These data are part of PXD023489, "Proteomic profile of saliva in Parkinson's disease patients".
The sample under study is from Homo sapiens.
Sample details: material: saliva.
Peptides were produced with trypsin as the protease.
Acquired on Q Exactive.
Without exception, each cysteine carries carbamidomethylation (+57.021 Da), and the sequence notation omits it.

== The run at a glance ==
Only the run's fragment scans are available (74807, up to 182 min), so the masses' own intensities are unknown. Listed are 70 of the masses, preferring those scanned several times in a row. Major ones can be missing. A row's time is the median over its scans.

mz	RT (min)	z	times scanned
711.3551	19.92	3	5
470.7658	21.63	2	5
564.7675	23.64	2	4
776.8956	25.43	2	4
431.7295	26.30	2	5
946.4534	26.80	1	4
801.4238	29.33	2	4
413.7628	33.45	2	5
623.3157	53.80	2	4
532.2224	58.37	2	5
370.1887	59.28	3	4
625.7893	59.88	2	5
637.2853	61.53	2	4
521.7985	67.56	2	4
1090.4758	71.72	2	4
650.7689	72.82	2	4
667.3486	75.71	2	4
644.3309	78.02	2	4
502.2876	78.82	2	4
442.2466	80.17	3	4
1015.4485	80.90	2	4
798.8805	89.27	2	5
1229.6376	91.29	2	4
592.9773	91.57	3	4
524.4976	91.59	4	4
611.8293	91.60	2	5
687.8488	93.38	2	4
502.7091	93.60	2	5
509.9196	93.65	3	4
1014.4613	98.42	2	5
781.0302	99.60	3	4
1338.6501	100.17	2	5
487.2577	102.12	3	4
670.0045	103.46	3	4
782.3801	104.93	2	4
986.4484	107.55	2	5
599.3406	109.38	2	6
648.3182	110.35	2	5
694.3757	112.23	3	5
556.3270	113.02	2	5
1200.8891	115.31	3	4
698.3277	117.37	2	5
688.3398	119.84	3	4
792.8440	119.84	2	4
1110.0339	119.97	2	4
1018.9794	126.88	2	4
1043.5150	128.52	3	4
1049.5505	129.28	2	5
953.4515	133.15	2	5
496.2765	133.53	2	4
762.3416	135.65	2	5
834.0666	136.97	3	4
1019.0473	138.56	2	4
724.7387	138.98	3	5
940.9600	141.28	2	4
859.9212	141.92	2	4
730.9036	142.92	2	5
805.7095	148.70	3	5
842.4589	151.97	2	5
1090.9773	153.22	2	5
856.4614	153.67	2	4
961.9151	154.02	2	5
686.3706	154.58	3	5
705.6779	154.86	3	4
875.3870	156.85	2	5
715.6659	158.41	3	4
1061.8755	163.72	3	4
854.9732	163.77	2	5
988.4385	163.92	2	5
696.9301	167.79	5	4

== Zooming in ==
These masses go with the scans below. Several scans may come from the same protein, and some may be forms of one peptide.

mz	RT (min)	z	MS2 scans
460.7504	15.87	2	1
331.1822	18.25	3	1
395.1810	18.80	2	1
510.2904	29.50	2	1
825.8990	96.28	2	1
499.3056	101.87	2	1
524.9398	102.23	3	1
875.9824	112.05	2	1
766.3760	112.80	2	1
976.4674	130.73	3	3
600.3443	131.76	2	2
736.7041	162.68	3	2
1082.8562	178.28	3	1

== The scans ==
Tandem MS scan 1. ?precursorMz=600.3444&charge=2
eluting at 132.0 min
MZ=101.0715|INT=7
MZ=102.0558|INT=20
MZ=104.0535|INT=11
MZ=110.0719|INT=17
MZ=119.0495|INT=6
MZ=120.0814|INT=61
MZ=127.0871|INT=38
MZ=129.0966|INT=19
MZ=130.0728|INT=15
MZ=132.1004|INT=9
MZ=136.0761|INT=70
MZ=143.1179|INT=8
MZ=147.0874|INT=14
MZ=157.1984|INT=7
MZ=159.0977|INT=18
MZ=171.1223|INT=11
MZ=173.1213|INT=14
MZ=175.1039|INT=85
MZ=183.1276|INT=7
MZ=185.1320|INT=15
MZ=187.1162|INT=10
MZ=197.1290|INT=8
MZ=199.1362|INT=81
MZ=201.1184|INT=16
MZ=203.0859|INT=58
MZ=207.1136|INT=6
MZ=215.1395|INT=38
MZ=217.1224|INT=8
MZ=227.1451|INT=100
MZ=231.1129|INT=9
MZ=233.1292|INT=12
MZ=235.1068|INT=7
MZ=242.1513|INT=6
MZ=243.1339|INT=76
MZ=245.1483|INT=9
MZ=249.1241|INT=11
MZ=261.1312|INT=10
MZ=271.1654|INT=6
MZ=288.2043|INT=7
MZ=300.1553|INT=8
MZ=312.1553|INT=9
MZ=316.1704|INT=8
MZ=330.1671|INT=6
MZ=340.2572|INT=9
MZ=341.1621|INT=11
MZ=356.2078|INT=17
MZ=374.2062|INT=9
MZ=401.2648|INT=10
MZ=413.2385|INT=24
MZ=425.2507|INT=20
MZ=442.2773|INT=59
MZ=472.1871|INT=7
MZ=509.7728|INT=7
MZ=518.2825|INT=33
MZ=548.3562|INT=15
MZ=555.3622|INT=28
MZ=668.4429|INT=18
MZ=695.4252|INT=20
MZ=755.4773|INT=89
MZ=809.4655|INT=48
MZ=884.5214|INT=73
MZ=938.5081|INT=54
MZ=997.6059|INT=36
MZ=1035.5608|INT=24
Fragment assignments: 288.2043: y2+ +IR, 442.2773: y4+ +PG, 555.3622: y5+ +L, 668.4429: y6+ +L, 755.4773: y7+ +S, 884.5214: y8+ +E, 997.6059: y9+ +L, 203.0859: b2+ +AM, 316.1704: b3+ +L, 425.2507: y4-NH3+, 312.1553: int LES-H2O, 330.1671: int LES, 102.0558: imm. E, 104.0535: imm. M
Suggested sequence: AMLESLLPGIR
Posterior probability: 0.99
Alternative assignments: none

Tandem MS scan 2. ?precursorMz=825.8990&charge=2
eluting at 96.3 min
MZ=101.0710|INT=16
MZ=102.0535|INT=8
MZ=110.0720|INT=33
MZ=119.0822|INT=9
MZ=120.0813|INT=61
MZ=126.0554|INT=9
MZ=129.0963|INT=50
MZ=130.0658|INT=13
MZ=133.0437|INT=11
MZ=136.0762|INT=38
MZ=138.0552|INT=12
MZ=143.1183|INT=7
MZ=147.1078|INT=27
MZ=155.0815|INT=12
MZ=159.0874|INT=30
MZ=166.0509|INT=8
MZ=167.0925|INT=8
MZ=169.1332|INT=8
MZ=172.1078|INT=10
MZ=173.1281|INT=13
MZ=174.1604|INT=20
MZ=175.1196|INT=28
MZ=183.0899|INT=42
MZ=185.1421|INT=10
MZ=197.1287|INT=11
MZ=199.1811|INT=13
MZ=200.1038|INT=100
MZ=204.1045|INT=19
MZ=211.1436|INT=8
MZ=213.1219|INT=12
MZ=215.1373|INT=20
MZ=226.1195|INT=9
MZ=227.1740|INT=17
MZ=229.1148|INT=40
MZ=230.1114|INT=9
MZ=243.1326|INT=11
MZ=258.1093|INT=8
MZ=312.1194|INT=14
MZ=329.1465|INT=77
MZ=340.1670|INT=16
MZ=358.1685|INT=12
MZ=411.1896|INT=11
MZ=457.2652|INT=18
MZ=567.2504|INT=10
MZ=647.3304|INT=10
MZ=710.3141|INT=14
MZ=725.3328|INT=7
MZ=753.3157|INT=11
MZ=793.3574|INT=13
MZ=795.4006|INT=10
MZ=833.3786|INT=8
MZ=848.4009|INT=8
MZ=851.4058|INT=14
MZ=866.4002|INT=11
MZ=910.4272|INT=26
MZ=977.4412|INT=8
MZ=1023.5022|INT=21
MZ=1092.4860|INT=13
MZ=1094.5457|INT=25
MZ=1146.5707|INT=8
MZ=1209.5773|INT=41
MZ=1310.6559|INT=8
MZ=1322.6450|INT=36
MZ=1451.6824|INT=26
Fragment assignments: 457.2652: y4+, 795.4006: y7+ +NSH, 910.4272: y8+ +D, 1023.5022: y9+ +L, 1094.5457: y10+ +A, 1209.5773: y11+ +D, 1322.6450: y12+ +L, 1451.6824: y13+ +E, 200.1038: b2+ +AQ, 329.1465: b3+ +E, 229.1148: y2-H2O+, 312.1194: b3-NH3+, 172.1078: a2+, 101.0710: imm. Q, 102.0535: imm. E, 110.0720: imm. H
Suggested sequence: AQELDALDNSHPIEV
Posterior probability: 0.99
Alternative assignments: none

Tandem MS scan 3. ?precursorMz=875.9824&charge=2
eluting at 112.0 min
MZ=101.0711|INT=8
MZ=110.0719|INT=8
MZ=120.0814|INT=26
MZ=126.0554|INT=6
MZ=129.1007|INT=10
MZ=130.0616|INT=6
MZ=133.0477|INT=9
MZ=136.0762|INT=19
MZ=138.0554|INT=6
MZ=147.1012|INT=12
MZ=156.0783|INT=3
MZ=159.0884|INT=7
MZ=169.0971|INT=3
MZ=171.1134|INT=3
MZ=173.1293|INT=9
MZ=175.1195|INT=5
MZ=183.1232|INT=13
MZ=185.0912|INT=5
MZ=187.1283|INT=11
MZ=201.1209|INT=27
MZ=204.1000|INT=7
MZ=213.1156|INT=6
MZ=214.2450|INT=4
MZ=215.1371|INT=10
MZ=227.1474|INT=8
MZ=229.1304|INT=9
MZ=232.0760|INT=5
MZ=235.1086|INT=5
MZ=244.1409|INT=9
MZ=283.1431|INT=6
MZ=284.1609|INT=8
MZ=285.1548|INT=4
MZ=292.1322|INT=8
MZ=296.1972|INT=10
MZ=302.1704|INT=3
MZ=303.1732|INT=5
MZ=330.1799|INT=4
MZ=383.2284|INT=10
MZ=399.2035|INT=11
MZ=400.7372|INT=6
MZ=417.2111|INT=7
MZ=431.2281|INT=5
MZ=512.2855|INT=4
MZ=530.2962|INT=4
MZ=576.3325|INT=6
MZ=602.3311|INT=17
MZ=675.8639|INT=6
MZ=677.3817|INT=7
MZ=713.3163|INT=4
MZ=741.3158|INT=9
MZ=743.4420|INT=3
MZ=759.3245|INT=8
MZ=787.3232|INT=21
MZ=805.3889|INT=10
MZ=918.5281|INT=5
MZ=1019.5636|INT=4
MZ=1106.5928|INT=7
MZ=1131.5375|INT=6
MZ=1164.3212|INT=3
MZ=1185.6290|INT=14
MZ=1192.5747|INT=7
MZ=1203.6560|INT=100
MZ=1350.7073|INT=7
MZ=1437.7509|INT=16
Fragment assignments: 576.3325: y6+, 677.3817: y7+ +T, 918.5281: y9+ +LQ, 1019.5636: y10+ +T, 1106.5928: y11+ +S, 1203.6560: y12+ +P, 602.3311: y12++, 1350.7073: y13+ +F, 675.8639: y13++, 1437.7509: y14+ +S, 201.1209: b2+ +VT, 129.1007: y1-H2O+, 1185.6290: y12-H2O+, 296.1972: b3-H2O+, 383.2284: b4-H2O+, 530.2962: b5-H2O+, 173.1293: a2+, 185.0912: int PS, 215.1371: int TL, 235.1086: int SF, 284.1609: int TLS-H2O, 302.1704: int TLS, 101.0711: imm. Q, 120.0814: imm. F
Suggested sequence: VTLSFPSTLQTGTGTLK
Posterior probability: 0.99
Alternative assignments: none

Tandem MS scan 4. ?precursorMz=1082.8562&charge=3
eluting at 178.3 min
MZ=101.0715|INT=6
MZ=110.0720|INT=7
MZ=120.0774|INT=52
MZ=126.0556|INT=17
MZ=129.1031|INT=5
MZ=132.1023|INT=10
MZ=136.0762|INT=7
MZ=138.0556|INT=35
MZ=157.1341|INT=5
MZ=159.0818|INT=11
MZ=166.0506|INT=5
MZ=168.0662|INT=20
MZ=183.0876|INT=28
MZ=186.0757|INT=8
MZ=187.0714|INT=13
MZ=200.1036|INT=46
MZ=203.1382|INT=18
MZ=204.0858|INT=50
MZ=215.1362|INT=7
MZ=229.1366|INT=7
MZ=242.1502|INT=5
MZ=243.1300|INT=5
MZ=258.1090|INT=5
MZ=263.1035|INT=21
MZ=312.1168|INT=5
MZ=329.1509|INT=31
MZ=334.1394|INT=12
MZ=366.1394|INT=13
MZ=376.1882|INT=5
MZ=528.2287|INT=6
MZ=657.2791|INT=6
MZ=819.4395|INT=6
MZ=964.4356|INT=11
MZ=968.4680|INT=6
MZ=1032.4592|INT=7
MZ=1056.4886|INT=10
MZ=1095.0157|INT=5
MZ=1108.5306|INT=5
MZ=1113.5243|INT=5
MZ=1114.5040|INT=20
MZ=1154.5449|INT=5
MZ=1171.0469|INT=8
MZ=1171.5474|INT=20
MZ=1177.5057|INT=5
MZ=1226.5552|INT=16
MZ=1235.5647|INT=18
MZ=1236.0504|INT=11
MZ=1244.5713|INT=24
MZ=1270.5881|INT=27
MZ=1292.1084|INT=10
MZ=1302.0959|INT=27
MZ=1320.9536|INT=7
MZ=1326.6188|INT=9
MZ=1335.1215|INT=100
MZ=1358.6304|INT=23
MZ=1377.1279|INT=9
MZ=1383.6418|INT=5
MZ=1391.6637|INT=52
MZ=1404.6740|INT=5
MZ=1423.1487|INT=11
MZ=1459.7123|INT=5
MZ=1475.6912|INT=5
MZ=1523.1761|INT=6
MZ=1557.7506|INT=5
Fragment assignments: 132.1023: y1+ +I, 203.1382: y2+ +A, 1459.7123: y27++, 200.1036: b2+ +AQ, 329.1509: b3+ +E, 1404.6740: b13+, 1270.5881: b24++, 1335.1215: b25++ +E, 1391.6637: b26++ +I, 1244.5713: y23-H2O++, 312.1168: b3-NH3+, 1177.5057: b11-NH3+, 1154.5449: b22-H2O++, 1326.6188: b25-NH3++, 334.1394: int FDA, 376.1882: int IFD, 528.2287: int PSEVD, 101.0715: imm. Q, 110.0720: imm. H
Suggested sequence: AQELDALDNSHPIEVSVGHPSEVDEIFDAI
Posterior probability: 0.90
Alternative assignments: none

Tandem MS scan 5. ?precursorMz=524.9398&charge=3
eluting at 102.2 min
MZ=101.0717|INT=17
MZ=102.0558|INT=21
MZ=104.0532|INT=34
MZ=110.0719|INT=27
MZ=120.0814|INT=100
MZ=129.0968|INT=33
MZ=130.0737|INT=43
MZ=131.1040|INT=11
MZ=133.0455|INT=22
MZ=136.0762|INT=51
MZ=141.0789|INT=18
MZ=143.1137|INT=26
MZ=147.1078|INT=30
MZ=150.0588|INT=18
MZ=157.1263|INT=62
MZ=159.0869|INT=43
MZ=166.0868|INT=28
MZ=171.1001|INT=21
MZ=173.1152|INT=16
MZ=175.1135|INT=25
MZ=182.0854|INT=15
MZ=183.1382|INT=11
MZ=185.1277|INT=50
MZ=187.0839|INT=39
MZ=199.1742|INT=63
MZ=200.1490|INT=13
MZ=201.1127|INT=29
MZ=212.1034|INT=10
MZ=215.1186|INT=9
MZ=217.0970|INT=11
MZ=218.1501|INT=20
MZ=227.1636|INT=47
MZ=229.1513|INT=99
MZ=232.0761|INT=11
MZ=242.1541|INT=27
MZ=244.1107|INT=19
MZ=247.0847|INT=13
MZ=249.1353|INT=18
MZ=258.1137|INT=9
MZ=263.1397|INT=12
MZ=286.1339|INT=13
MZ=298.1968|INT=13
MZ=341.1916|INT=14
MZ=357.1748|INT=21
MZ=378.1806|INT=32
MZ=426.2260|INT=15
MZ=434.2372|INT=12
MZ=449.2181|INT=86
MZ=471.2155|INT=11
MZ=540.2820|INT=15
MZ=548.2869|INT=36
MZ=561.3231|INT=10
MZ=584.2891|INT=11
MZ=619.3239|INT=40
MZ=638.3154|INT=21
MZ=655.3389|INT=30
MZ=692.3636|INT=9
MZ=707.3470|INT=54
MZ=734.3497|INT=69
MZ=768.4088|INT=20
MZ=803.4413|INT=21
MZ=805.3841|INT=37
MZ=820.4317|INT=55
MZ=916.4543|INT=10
Fragment assignments: 218.1501: y2+ +AK, 378.1806: y3+ +C, 449.2181: y4+ +A, 548.2869: y5+ +V, 619.3239: y6+ +A, 734.3497: y7+ +D, 805.3841: y8+ +A, 185.1277: b2+ +AL, 655.3389: b6+, 357.1748: int LQD, 101.0717: imm. Q
Suggested sequence: ALLQDNIADAVACAK
Posterior probability: 0.99
Alternative assignments: none

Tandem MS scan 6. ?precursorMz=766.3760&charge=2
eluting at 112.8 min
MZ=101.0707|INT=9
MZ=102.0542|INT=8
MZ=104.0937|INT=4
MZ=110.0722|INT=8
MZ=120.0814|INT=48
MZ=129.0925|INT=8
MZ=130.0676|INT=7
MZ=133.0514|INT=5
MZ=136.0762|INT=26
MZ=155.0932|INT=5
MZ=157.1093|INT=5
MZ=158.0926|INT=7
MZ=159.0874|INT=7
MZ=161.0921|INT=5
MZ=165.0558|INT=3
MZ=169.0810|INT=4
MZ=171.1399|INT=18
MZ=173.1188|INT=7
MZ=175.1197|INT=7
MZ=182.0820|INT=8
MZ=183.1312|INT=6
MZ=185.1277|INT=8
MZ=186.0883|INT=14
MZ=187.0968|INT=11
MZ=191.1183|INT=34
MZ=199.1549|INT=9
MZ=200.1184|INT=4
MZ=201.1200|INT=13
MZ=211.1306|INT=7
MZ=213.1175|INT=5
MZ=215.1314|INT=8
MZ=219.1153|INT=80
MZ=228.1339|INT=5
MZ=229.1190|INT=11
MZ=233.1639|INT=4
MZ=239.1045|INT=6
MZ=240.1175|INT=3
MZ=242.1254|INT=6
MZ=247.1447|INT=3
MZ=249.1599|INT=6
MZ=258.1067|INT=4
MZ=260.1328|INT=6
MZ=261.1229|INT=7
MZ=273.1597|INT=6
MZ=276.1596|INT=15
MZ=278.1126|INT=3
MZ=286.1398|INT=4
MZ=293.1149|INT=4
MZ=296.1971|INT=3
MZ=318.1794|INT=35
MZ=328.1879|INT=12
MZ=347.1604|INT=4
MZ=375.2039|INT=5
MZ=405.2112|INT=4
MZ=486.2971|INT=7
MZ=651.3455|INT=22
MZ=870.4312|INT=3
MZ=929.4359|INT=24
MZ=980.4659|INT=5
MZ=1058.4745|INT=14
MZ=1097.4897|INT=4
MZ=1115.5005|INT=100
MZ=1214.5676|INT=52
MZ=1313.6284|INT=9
Fragment assignments: 175.1197: y1+ +R, 405.2112: y3+ +ET, 651.3455: y5+ +FV, 929.4359: y7+ +YD, 1058.4745: y8+ +E, 1115.5005: y9+ +G, 1214.5676: y10+ +V, 1313.6284: y11+ +V, 219.1153: b2+ +AF, 318.1794: b3+ +V, 157.1093: y1-H2O+, 158.0926: y1-NH3+, 1097.4897: y9-H2O+, 191.1183: a2+, 229.1190: int VE, 247.1447: int FV, 286.1398: int VGE, 293.1149: int EY, 102.0542: imm. E, 120.0814: imm. F, 136.0762: imm. Y
Suggested sequence: AFVVGEYDFVETR
Posterior probability: 0.99
Alternative assignments: none

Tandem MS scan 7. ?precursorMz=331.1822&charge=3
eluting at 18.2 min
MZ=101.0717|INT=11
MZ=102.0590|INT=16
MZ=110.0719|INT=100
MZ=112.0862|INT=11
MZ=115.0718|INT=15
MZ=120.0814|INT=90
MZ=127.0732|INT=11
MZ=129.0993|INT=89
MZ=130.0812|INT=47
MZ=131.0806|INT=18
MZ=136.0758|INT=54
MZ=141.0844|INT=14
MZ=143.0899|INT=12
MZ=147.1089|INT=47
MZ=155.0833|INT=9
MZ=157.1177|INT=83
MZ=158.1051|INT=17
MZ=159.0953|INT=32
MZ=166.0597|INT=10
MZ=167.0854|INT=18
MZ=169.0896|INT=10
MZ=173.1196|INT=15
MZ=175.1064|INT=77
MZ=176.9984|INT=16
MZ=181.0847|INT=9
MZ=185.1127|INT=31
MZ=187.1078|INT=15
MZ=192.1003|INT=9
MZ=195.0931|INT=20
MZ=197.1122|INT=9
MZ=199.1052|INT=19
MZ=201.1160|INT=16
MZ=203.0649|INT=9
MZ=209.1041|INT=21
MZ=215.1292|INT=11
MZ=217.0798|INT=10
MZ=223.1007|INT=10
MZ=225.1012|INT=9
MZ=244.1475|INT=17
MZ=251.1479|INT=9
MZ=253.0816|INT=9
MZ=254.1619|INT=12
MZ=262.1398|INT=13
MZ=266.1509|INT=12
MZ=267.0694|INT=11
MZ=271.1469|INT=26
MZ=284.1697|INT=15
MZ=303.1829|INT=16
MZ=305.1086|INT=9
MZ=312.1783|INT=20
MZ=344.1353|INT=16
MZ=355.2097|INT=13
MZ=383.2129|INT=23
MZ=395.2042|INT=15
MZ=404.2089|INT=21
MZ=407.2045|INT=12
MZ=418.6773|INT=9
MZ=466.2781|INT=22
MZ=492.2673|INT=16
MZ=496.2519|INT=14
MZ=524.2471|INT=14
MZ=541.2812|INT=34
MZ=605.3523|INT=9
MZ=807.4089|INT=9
Fragment assignments: 284.1697: y2+ +HK, 355.2097: y3+ +A, 492.2673: y4+ +H, 605.3523: y5+ +L, 303.1829: y5++, 807.4089: y7+ +SD, 404.2089: y7++, 395.2042: y7-H2O++, 110.0719: imm. H
Suggested sequence: ALSDLHAHK
Posterior probability: 0.85
Alternative assignments: none

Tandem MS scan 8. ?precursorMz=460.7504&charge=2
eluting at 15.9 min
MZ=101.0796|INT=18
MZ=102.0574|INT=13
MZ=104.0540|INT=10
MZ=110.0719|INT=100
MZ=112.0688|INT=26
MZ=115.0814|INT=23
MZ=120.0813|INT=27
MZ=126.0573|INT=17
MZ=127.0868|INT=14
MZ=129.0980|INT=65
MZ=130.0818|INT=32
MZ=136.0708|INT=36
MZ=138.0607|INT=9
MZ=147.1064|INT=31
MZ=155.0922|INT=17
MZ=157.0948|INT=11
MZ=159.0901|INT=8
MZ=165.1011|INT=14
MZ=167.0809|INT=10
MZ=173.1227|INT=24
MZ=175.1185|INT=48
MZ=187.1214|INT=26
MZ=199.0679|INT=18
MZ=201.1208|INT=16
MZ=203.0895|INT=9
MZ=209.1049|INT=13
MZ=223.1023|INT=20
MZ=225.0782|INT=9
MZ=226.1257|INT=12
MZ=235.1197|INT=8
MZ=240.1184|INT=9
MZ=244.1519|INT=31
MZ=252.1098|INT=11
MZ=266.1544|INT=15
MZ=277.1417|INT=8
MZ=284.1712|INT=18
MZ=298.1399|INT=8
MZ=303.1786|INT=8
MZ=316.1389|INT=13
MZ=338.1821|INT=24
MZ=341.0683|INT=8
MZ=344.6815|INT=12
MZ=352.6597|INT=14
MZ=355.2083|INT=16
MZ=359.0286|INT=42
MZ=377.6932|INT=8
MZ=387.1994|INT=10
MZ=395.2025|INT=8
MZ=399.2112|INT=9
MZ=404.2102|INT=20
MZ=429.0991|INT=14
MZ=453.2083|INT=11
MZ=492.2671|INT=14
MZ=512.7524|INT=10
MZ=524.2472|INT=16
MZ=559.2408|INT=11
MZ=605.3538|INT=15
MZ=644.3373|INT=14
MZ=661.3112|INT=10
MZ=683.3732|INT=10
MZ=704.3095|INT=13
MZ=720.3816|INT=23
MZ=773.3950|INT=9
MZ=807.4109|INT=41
Relative to scan 7, this peptide measures about 71.04 Da lighter. Recurring here: that scan's y2+, y3+, y4+, y5+, y5++, y7+ and y7++.
Fragment assignments: 284.1712: y2+ +HK, 355.2083: y3+ +A, 492.2671: y4+ +H, 605.3538: y5+ +L, 303.1786: y5++, 720.3816: y6+ +D, 807.4109: y7+ +S, 404.2102: y7++, 201.1208: b2+ +LS, 338.1821: y3-NH3+, 395.2025: y7-H2O++, 298.1399: b3-H2O+, 453.2083: int SDLH, 110.0719: imm. H
Suggested sequence: LSDLHAHK
Posterior probability: 0.99
Alternative assignments: none

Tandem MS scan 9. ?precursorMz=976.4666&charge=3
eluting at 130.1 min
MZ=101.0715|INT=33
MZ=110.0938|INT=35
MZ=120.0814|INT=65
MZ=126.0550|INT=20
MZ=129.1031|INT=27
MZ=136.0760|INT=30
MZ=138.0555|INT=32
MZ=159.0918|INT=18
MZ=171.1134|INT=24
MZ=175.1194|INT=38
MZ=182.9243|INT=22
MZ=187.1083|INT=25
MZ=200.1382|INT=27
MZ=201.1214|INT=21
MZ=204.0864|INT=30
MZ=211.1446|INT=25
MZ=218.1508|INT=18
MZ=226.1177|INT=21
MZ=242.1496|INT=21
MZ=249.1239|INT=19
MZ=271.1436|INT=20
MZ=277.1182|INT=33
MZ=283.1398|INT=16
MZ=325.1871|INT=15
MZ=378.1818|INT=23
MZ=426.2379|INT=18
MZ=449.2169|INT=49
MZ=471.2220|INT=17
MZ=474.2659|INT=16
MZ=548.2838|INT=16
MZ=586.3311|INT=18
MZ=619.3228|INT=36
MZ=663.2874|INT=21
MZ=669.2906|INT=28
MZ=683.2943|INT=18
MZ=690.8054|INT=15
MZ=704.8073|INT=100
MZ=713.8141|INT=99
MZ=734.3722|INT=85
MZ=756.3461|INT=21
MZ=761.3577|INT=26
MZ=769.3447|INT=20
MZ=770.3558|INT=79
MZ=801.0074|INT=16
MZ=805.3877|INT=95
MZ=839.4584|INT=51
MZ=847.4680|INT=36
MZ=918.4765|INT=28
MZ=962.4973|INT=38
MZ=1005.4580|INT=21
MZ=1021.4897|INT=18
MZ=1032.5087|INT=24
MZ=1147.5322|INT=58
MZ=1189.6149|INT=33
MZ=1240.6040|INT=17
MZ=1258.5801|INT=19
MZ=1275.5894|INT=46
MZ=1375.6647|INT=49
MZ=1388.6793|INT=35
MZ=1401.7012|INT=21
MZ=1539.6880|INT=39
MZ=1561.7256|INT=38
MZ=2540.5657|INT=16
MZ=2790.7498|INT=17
Against scan 5, this peptide measures about 1354.58 Da heavier. The peaks in common include scan 5's y2+, y3+, y4+, y5+, y6+ and y8+. Shifted by that mass: scan 5's b2+ to 1539.6880 (b15+ here).
Fragment assignments: 218.1508: y2+ +AK, 378.1818: y3+ +C, 449.2169: y4+ +A, 548.2838: y5+ +V, 619.3228: y6+ +A, 805.3877: y8+ +AD, 918.4765: y9+ +I, 1032.5087: y10+ +N, 1147.5322: y11+ +D, 1275.5894: y12+ +Q, 1388.6793: y13+ +L, 426.2379: b5+, 1021.4897: b10+, 713.8141: b14++, 1539.6880: b15+ +L, 770.3558: b15++, 1005.4580: b19++, 129.1031: y1-H2O+, 200.1382: y2-H2O+, 201.1214: y2-NH3+, 1258.5801: y12-NH3+, 669.2906: b13-H2O++, 704.8073: b14-H2O++, 761.3577: b15-H2O++, 171.1134: a2+, 226.1177: int PGA, 242.1496: int LQ, 325.1871: int PGAV, 471.2220: int LQDN, 101.0715: imm. Q
Suggested sequence: TPGAVNACHLSCSALLQDNIADAVACAK
Posterior probability: 0.99
Alternative assignments: none

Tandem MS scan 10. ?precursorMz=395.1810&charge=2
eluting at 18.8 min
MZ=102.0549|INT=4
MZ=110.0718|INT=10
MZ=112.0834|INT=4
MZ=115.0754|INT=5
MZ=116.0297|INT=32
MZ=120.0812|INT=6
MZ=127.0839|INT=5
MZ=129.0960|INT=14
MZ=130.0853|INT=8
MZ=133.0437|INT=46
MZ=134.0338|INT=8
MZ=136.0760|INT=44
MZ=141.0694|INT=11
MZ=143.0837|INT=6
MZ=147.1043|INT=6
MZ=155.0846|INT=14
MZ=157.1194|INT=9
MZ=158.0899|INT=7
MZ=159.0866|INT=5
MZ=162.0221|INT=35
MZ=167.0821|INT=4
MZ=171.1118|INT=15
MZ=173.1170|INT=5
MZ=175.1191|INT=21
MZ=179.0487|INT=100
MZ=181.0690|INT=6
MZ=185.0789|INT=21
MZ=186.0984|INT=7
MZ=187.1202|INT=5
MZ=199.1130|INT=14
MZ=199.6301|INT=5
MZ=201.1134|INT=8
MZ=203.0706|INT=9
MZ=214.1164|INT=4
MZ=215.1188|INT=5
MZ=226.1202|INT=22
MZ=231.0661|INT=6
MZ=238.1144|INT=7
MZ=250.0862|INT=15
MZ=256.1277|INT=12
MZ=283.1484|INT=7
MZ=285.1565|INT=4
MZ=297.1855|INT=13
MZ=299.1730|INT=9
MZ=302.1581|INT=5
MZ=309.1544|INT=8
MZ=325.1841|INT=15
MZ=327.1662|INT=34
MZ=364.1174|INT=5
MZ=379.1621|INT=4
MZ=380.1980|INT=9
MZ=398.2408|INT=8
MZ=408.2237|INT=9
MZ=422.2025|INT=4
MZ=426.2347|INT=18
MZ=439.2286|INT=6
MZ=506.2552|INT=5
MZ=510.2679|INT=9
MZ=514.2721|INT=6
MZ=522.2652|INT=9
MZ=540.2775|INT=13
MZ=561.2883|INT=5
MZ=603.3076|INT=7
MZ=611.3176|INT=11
Fragment assignments: 179.0487: y1+ +C, 250.0862: y2+ +A, 256.1277: b3+ +TPG, 327.1662: b4+ +A, 426.2347: b5+ +V, 540.2775: b6+ +N, 611.3176: b7+ +A, 309.1544: b4-H2O+, 408.2237: b5-H2O+, 522.2652: b6-H2O+, 171.1118: a2+, 299.1730: a4+, 398.2408: a5+, 226.1202: int PGA, 285.1565: int AVN, 439.2286: int PGAVN, 510.2679: int PGAVNA, 133.0437: imm. C(cam)
Suggested sequence: TPGAVNAC
Posterior probability: 0.98
Alternative assignments: none

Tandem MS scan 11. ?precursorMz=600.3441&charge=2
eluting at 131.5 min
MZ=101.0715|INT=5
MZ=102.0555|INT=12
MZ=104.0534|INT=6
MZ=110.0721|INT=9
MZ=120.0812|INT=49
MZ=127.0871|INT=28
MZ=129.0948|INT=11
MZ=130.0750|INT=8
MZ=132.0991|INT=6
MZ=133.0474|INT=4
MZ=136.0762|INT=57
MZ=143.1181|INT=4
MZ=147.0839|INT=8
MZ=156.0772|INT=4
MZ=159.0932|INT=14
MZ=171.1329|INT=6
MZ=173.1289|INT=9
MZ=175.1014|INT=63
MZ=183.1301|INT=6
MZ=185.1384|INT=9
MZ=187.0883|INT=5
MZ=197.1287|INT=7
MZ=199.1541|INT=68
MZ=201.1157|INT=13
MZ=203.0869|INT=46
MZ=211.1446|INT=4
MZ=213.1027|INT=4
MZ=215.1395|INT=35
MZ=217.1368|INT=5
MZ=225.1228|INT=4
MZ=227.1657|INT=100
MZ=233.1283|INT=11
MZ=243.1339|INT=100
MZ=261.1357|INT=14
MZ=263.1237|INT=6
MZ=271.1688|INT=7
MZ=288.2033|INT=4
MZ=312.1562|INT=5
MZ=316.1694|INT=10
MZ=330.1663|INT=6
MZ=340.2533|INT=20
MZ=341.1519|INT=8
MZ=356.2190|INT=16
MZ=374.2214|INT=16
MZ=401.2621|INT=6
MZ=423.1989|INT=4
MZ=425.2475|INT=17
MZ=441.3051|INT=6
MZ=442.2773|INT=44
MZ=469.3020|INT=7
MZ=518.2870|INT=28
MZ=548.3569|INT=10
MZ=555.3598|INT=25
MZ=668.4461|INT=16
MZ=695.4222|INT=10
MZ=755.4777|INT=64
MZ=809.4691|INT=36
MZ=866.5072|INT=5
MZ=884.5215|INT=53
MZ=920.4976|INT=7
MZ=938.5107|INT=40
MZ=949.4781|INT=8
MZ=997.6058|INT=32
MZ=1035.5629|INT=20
The same precursor as scan 1. Shared peaks include scan 1's b3+, y2+, y4+, y5+, y6+, y7+, y8+ and y9+.
Fragment assignments: 288.2033: y2+ +IR, 442.2773: y4+ +PG, 555.3598: y5+ +L, 668.4461: y6+ +L, 755.4777: y7+ +S, 884.5215: y8+ +E, 997.6058: y9+ +L, 203.0869: b2+ +AM, 316.1694: b3+ +L, 425.2475: y4-NH3+, 866.5072: y8-H2O+, 312.1562: int LES-H2O, 330.1663: int LES, 102.0555: imm. E, 104.0534: imm. M
Suggested sequence: AMLESLLPGIR
Posterior probability: 0.99
Alternative assignments: none

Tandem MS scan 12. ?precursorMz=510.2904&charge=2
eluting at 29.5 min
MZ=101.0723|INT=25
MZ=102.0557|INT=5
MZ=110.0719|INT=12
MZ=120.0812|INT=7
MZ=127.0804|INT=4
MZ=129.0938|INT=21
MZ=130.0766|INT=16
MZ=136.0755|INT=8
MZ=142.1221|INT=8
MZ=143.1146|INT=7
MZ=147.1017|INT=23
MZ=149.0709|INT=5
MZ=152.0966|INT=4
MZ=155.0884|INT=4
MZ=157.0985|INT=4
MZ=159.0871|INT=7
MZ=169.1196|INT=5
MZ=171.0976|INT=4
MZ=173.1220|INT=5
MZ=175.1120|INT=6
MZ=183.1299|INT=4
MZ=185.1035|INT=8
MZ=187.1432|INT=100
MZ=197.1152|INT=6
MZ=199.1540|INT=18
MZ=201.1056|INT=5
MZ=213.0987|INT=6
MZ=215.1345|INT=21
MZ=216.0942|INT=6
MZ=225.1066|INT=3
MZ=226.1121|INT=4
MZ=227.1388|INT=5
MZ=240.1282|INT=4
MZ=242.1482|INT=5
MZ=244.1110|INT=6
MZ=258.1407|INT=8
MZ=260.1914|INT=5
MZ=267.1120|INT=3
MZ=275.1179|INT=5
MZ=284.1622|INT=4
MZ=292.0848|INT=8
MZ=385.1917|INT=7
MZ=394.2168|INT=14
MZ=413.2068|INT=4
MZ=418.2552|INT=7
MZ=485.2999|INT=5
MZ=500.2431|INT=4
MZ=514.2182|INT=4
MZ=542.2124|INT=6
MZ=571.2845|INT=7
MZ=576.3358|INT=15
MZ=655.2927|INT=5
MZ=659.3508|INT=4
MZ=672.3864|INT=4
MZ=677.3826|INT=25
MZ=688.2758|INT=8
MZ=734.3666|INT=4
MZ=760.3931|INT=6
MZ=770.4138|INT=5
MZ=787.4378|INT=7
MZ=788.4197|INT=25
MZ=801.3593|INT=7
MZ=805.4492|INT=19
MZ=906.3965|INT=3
Fragment assignments: 576.3358: y6+, 677.3826: y7+ +T, 805.4492: y8+ +Q, 760.3931: b8+, 787.4378: y8-H2O+, 788.4197: y8-NH3+, 394.2168: y8-H2O++, 187.1432: a2+, 101.0723: imm. Q
Suggested sequence: TLQTGTGTLK
Posterior probability: 0.85
Alternative assignments: none

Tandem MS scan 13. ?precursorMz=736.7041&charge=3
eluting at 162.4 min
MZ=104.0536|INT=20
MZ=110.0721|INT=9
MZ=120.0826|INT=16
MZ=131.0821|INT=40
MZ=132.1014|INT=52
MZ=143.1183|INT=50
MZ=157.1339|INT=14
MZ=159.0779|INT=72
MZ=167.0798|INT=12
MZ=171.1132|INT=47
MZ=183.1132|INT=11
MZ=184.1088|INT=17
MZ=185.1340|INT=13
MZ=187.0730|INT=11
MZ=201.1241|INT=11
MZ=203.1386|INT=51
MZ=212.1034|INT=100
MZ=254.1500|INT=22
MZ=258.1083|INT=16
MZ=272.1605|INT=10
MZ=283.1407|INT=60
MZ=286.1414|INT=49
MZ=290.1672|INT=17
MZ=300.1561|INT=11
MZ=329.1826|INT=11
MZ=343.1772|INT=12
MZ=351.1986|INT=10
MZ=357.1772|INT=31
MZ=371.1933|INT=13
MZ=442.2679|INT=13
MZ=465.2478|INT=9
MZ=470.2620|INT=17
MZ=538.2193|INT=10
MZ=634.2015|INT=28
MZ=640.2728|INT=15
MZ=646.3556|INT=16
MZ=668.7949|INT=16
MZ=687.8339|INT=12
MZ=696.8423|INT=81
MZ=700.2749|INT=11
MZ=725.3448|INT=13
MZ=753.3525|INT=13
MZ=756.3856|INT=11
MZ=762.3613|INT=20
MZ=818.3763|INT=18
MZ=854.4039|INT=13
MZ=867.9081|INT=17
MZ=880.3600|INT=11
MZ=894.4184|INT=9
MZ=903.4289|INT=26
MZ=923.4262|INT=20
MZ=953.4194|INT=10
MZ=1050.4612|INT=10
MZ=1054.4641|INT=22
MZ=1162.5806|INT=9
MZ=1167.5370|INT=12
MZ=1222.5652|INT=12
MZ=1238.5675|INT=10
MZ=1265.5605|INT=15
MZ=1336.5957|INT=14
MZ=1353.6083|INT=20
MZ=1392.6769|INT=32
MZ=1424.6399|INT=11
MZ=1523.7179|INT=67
Fragment assignments: 132.1014: y1+ +L, 203.1386: y2+ +A, 171.1132: b2+ +VA, 286.1414: b3+ +D, 357.1772: b4+ +A, 470.2620: b5+ +L, 756.3856: b8+ +TNA, 1392.6769: b14+, 696.8423: b14++, 1523.7179: b15+ +M, 762.3613: b15++, 867.9081: b17++ +PN, 903.4289: b18++ +A, 272.1605: y3-H2O+, 687.8339: b14-H2O++, 753.3525: b15-H2O++, 894.4184: b18-H2O++, 143.1183: a2+, 329.1826: a4+, 442.2679: a5+, 131.0821: int SA-CO, 159.0779: int SA, 183.1132: int LS-H2O, 184.1088: int PN-CO, 187.0730: int AD, 201.1241: int LS, 212.1034: int PN, 258.1083: int ADA, 283.1407: int PNA, 300.1561: int DAL, 371.1933: int ADAL, 104.0536: imm. M, 110.0721: imm. H
Suggested sequence: VADALTNAVAHVDDMPNALSAL
Posterior probability: 0.99
Alternative assignments: none

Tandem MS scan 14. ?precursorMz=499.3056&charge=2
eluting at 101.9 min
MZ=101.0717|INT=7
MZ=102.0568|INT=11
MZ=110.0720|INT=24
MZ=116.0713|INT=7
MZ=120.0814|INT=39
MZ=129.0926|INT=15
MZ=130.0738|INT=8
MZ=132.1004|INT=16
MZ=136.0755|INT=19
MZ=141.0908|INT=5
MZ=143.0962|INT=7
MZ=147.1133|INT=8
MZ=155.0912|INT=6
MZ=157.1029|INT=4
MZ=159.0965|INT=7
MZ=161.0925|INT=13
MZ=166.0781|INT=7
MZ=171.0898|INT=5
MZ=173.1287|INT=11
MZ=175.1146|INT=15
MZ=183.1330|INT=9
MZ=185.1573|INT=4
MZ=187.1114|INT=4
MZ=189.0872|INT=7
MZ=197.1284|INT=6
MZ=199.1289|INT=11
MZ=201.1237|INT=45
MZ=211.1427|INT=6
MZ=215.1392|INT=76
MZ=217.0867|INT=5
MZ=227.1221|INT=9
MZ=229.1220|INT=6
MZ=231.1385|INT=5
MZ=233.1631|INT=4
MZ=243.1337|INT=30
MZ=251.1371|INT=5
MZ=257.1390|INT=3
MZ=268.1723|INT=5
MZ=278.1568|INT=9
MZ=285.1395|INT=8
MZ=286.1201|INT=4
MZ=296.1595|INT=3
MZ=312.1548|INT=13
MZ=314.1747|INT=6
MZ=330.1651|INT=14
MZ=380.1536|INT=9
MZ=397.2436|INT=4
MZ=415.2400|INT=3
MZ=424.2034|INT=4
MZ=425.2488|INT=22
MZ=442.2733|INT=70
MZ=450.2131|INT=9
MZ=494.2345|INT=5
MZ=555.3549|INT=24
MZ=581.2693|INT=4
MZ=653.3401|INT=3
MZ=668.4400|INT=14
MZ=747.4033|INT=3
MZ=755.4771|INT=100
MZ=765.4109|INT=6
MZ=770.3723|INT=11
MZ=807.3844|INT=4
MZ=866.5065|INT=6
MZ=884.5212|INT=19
Against scan 11, this peptide measures about 202.08 Da lighter. The peaks in common include that scan's y4+, y5+, y6+, y7+ and y8+.
Fragment assignments: 442.2733: y4+, 555.3549: y5+ +L, 668.4400: y6+ +L, 755.4771: y7+ +S, 884.5212: y8+ +E, 243.1337: b2+ +LE, 330.1651: b3+ +S, 425.2488: y4-NH3+, 866.5065: y8-H2O+, 312.1548: b3-H2O+, 215.1392: a2+, 173.1287: int SL-CO, 201.1237: int SL, 211.1427: int LP
Suggested sequence: LESLLPGIR
Posterior probability: 0.99
Alternative assignments: none

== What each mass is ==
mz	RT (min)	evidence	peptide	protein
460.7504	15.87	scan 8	LSDLHAHK	HBA1 (or a close relative)
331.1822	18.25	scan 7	ALSDLHAHK	HBA1 (or a close relative)
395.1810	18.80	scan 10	TPGAVNAC	LYZ
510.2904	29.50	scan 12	TLQTGTGTLK	NPEPPS (or a close relative)
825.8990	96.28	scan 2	AQELDALDNSHPIEV	NPEPPS (or a close relative)
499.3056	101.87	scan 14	LESLLPGIR	NPEPPS
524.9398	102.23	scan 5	ALLQDNIADAVACAK	LYZ
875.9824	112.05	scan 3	VTLSFPSTLQTGTGTLK	NPEPPS (or a close relative)
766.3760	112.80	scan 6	AFVVGEYDFVETR	NPEPPS (or a close relative)
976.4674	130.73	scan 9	TPGAVNACHLSCSALLQDNIADAVACAK	LYZ
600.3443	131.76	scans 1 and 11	AMLESLLPGIR	NPEPPS
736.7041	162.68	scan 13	VADALTNAVAHVDDMPNALSAL	HBA1 (or a close relative)
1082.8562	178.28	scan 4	AQELDALDNSHPIEVSVGHPSEVDEIFDAI	NPEPPS (or a close relative)

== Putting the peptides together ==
- Scans 1, 2, 3, 4, 6, 11, 12 and 14: 7 peptides of Puromycin-sensitive aminopeptidase (NPEPPS, P55786). These scans cover residues 129-145, 247-259, 407-436 and 596-606 of its 919 residues. 5 of the peptides could also come from a close relative.
- Scans 5, 9 and 10: 3 peptides of Lysozyme C (LYZ, P61626). These scans cover residues 88-115 of its 148 residues.
- Scans 7, 8 and 13: 3 peptides of Hemoglobin subunit alpha (HBA1, P69905). These scans cover residues 63-91 of its 142 residues.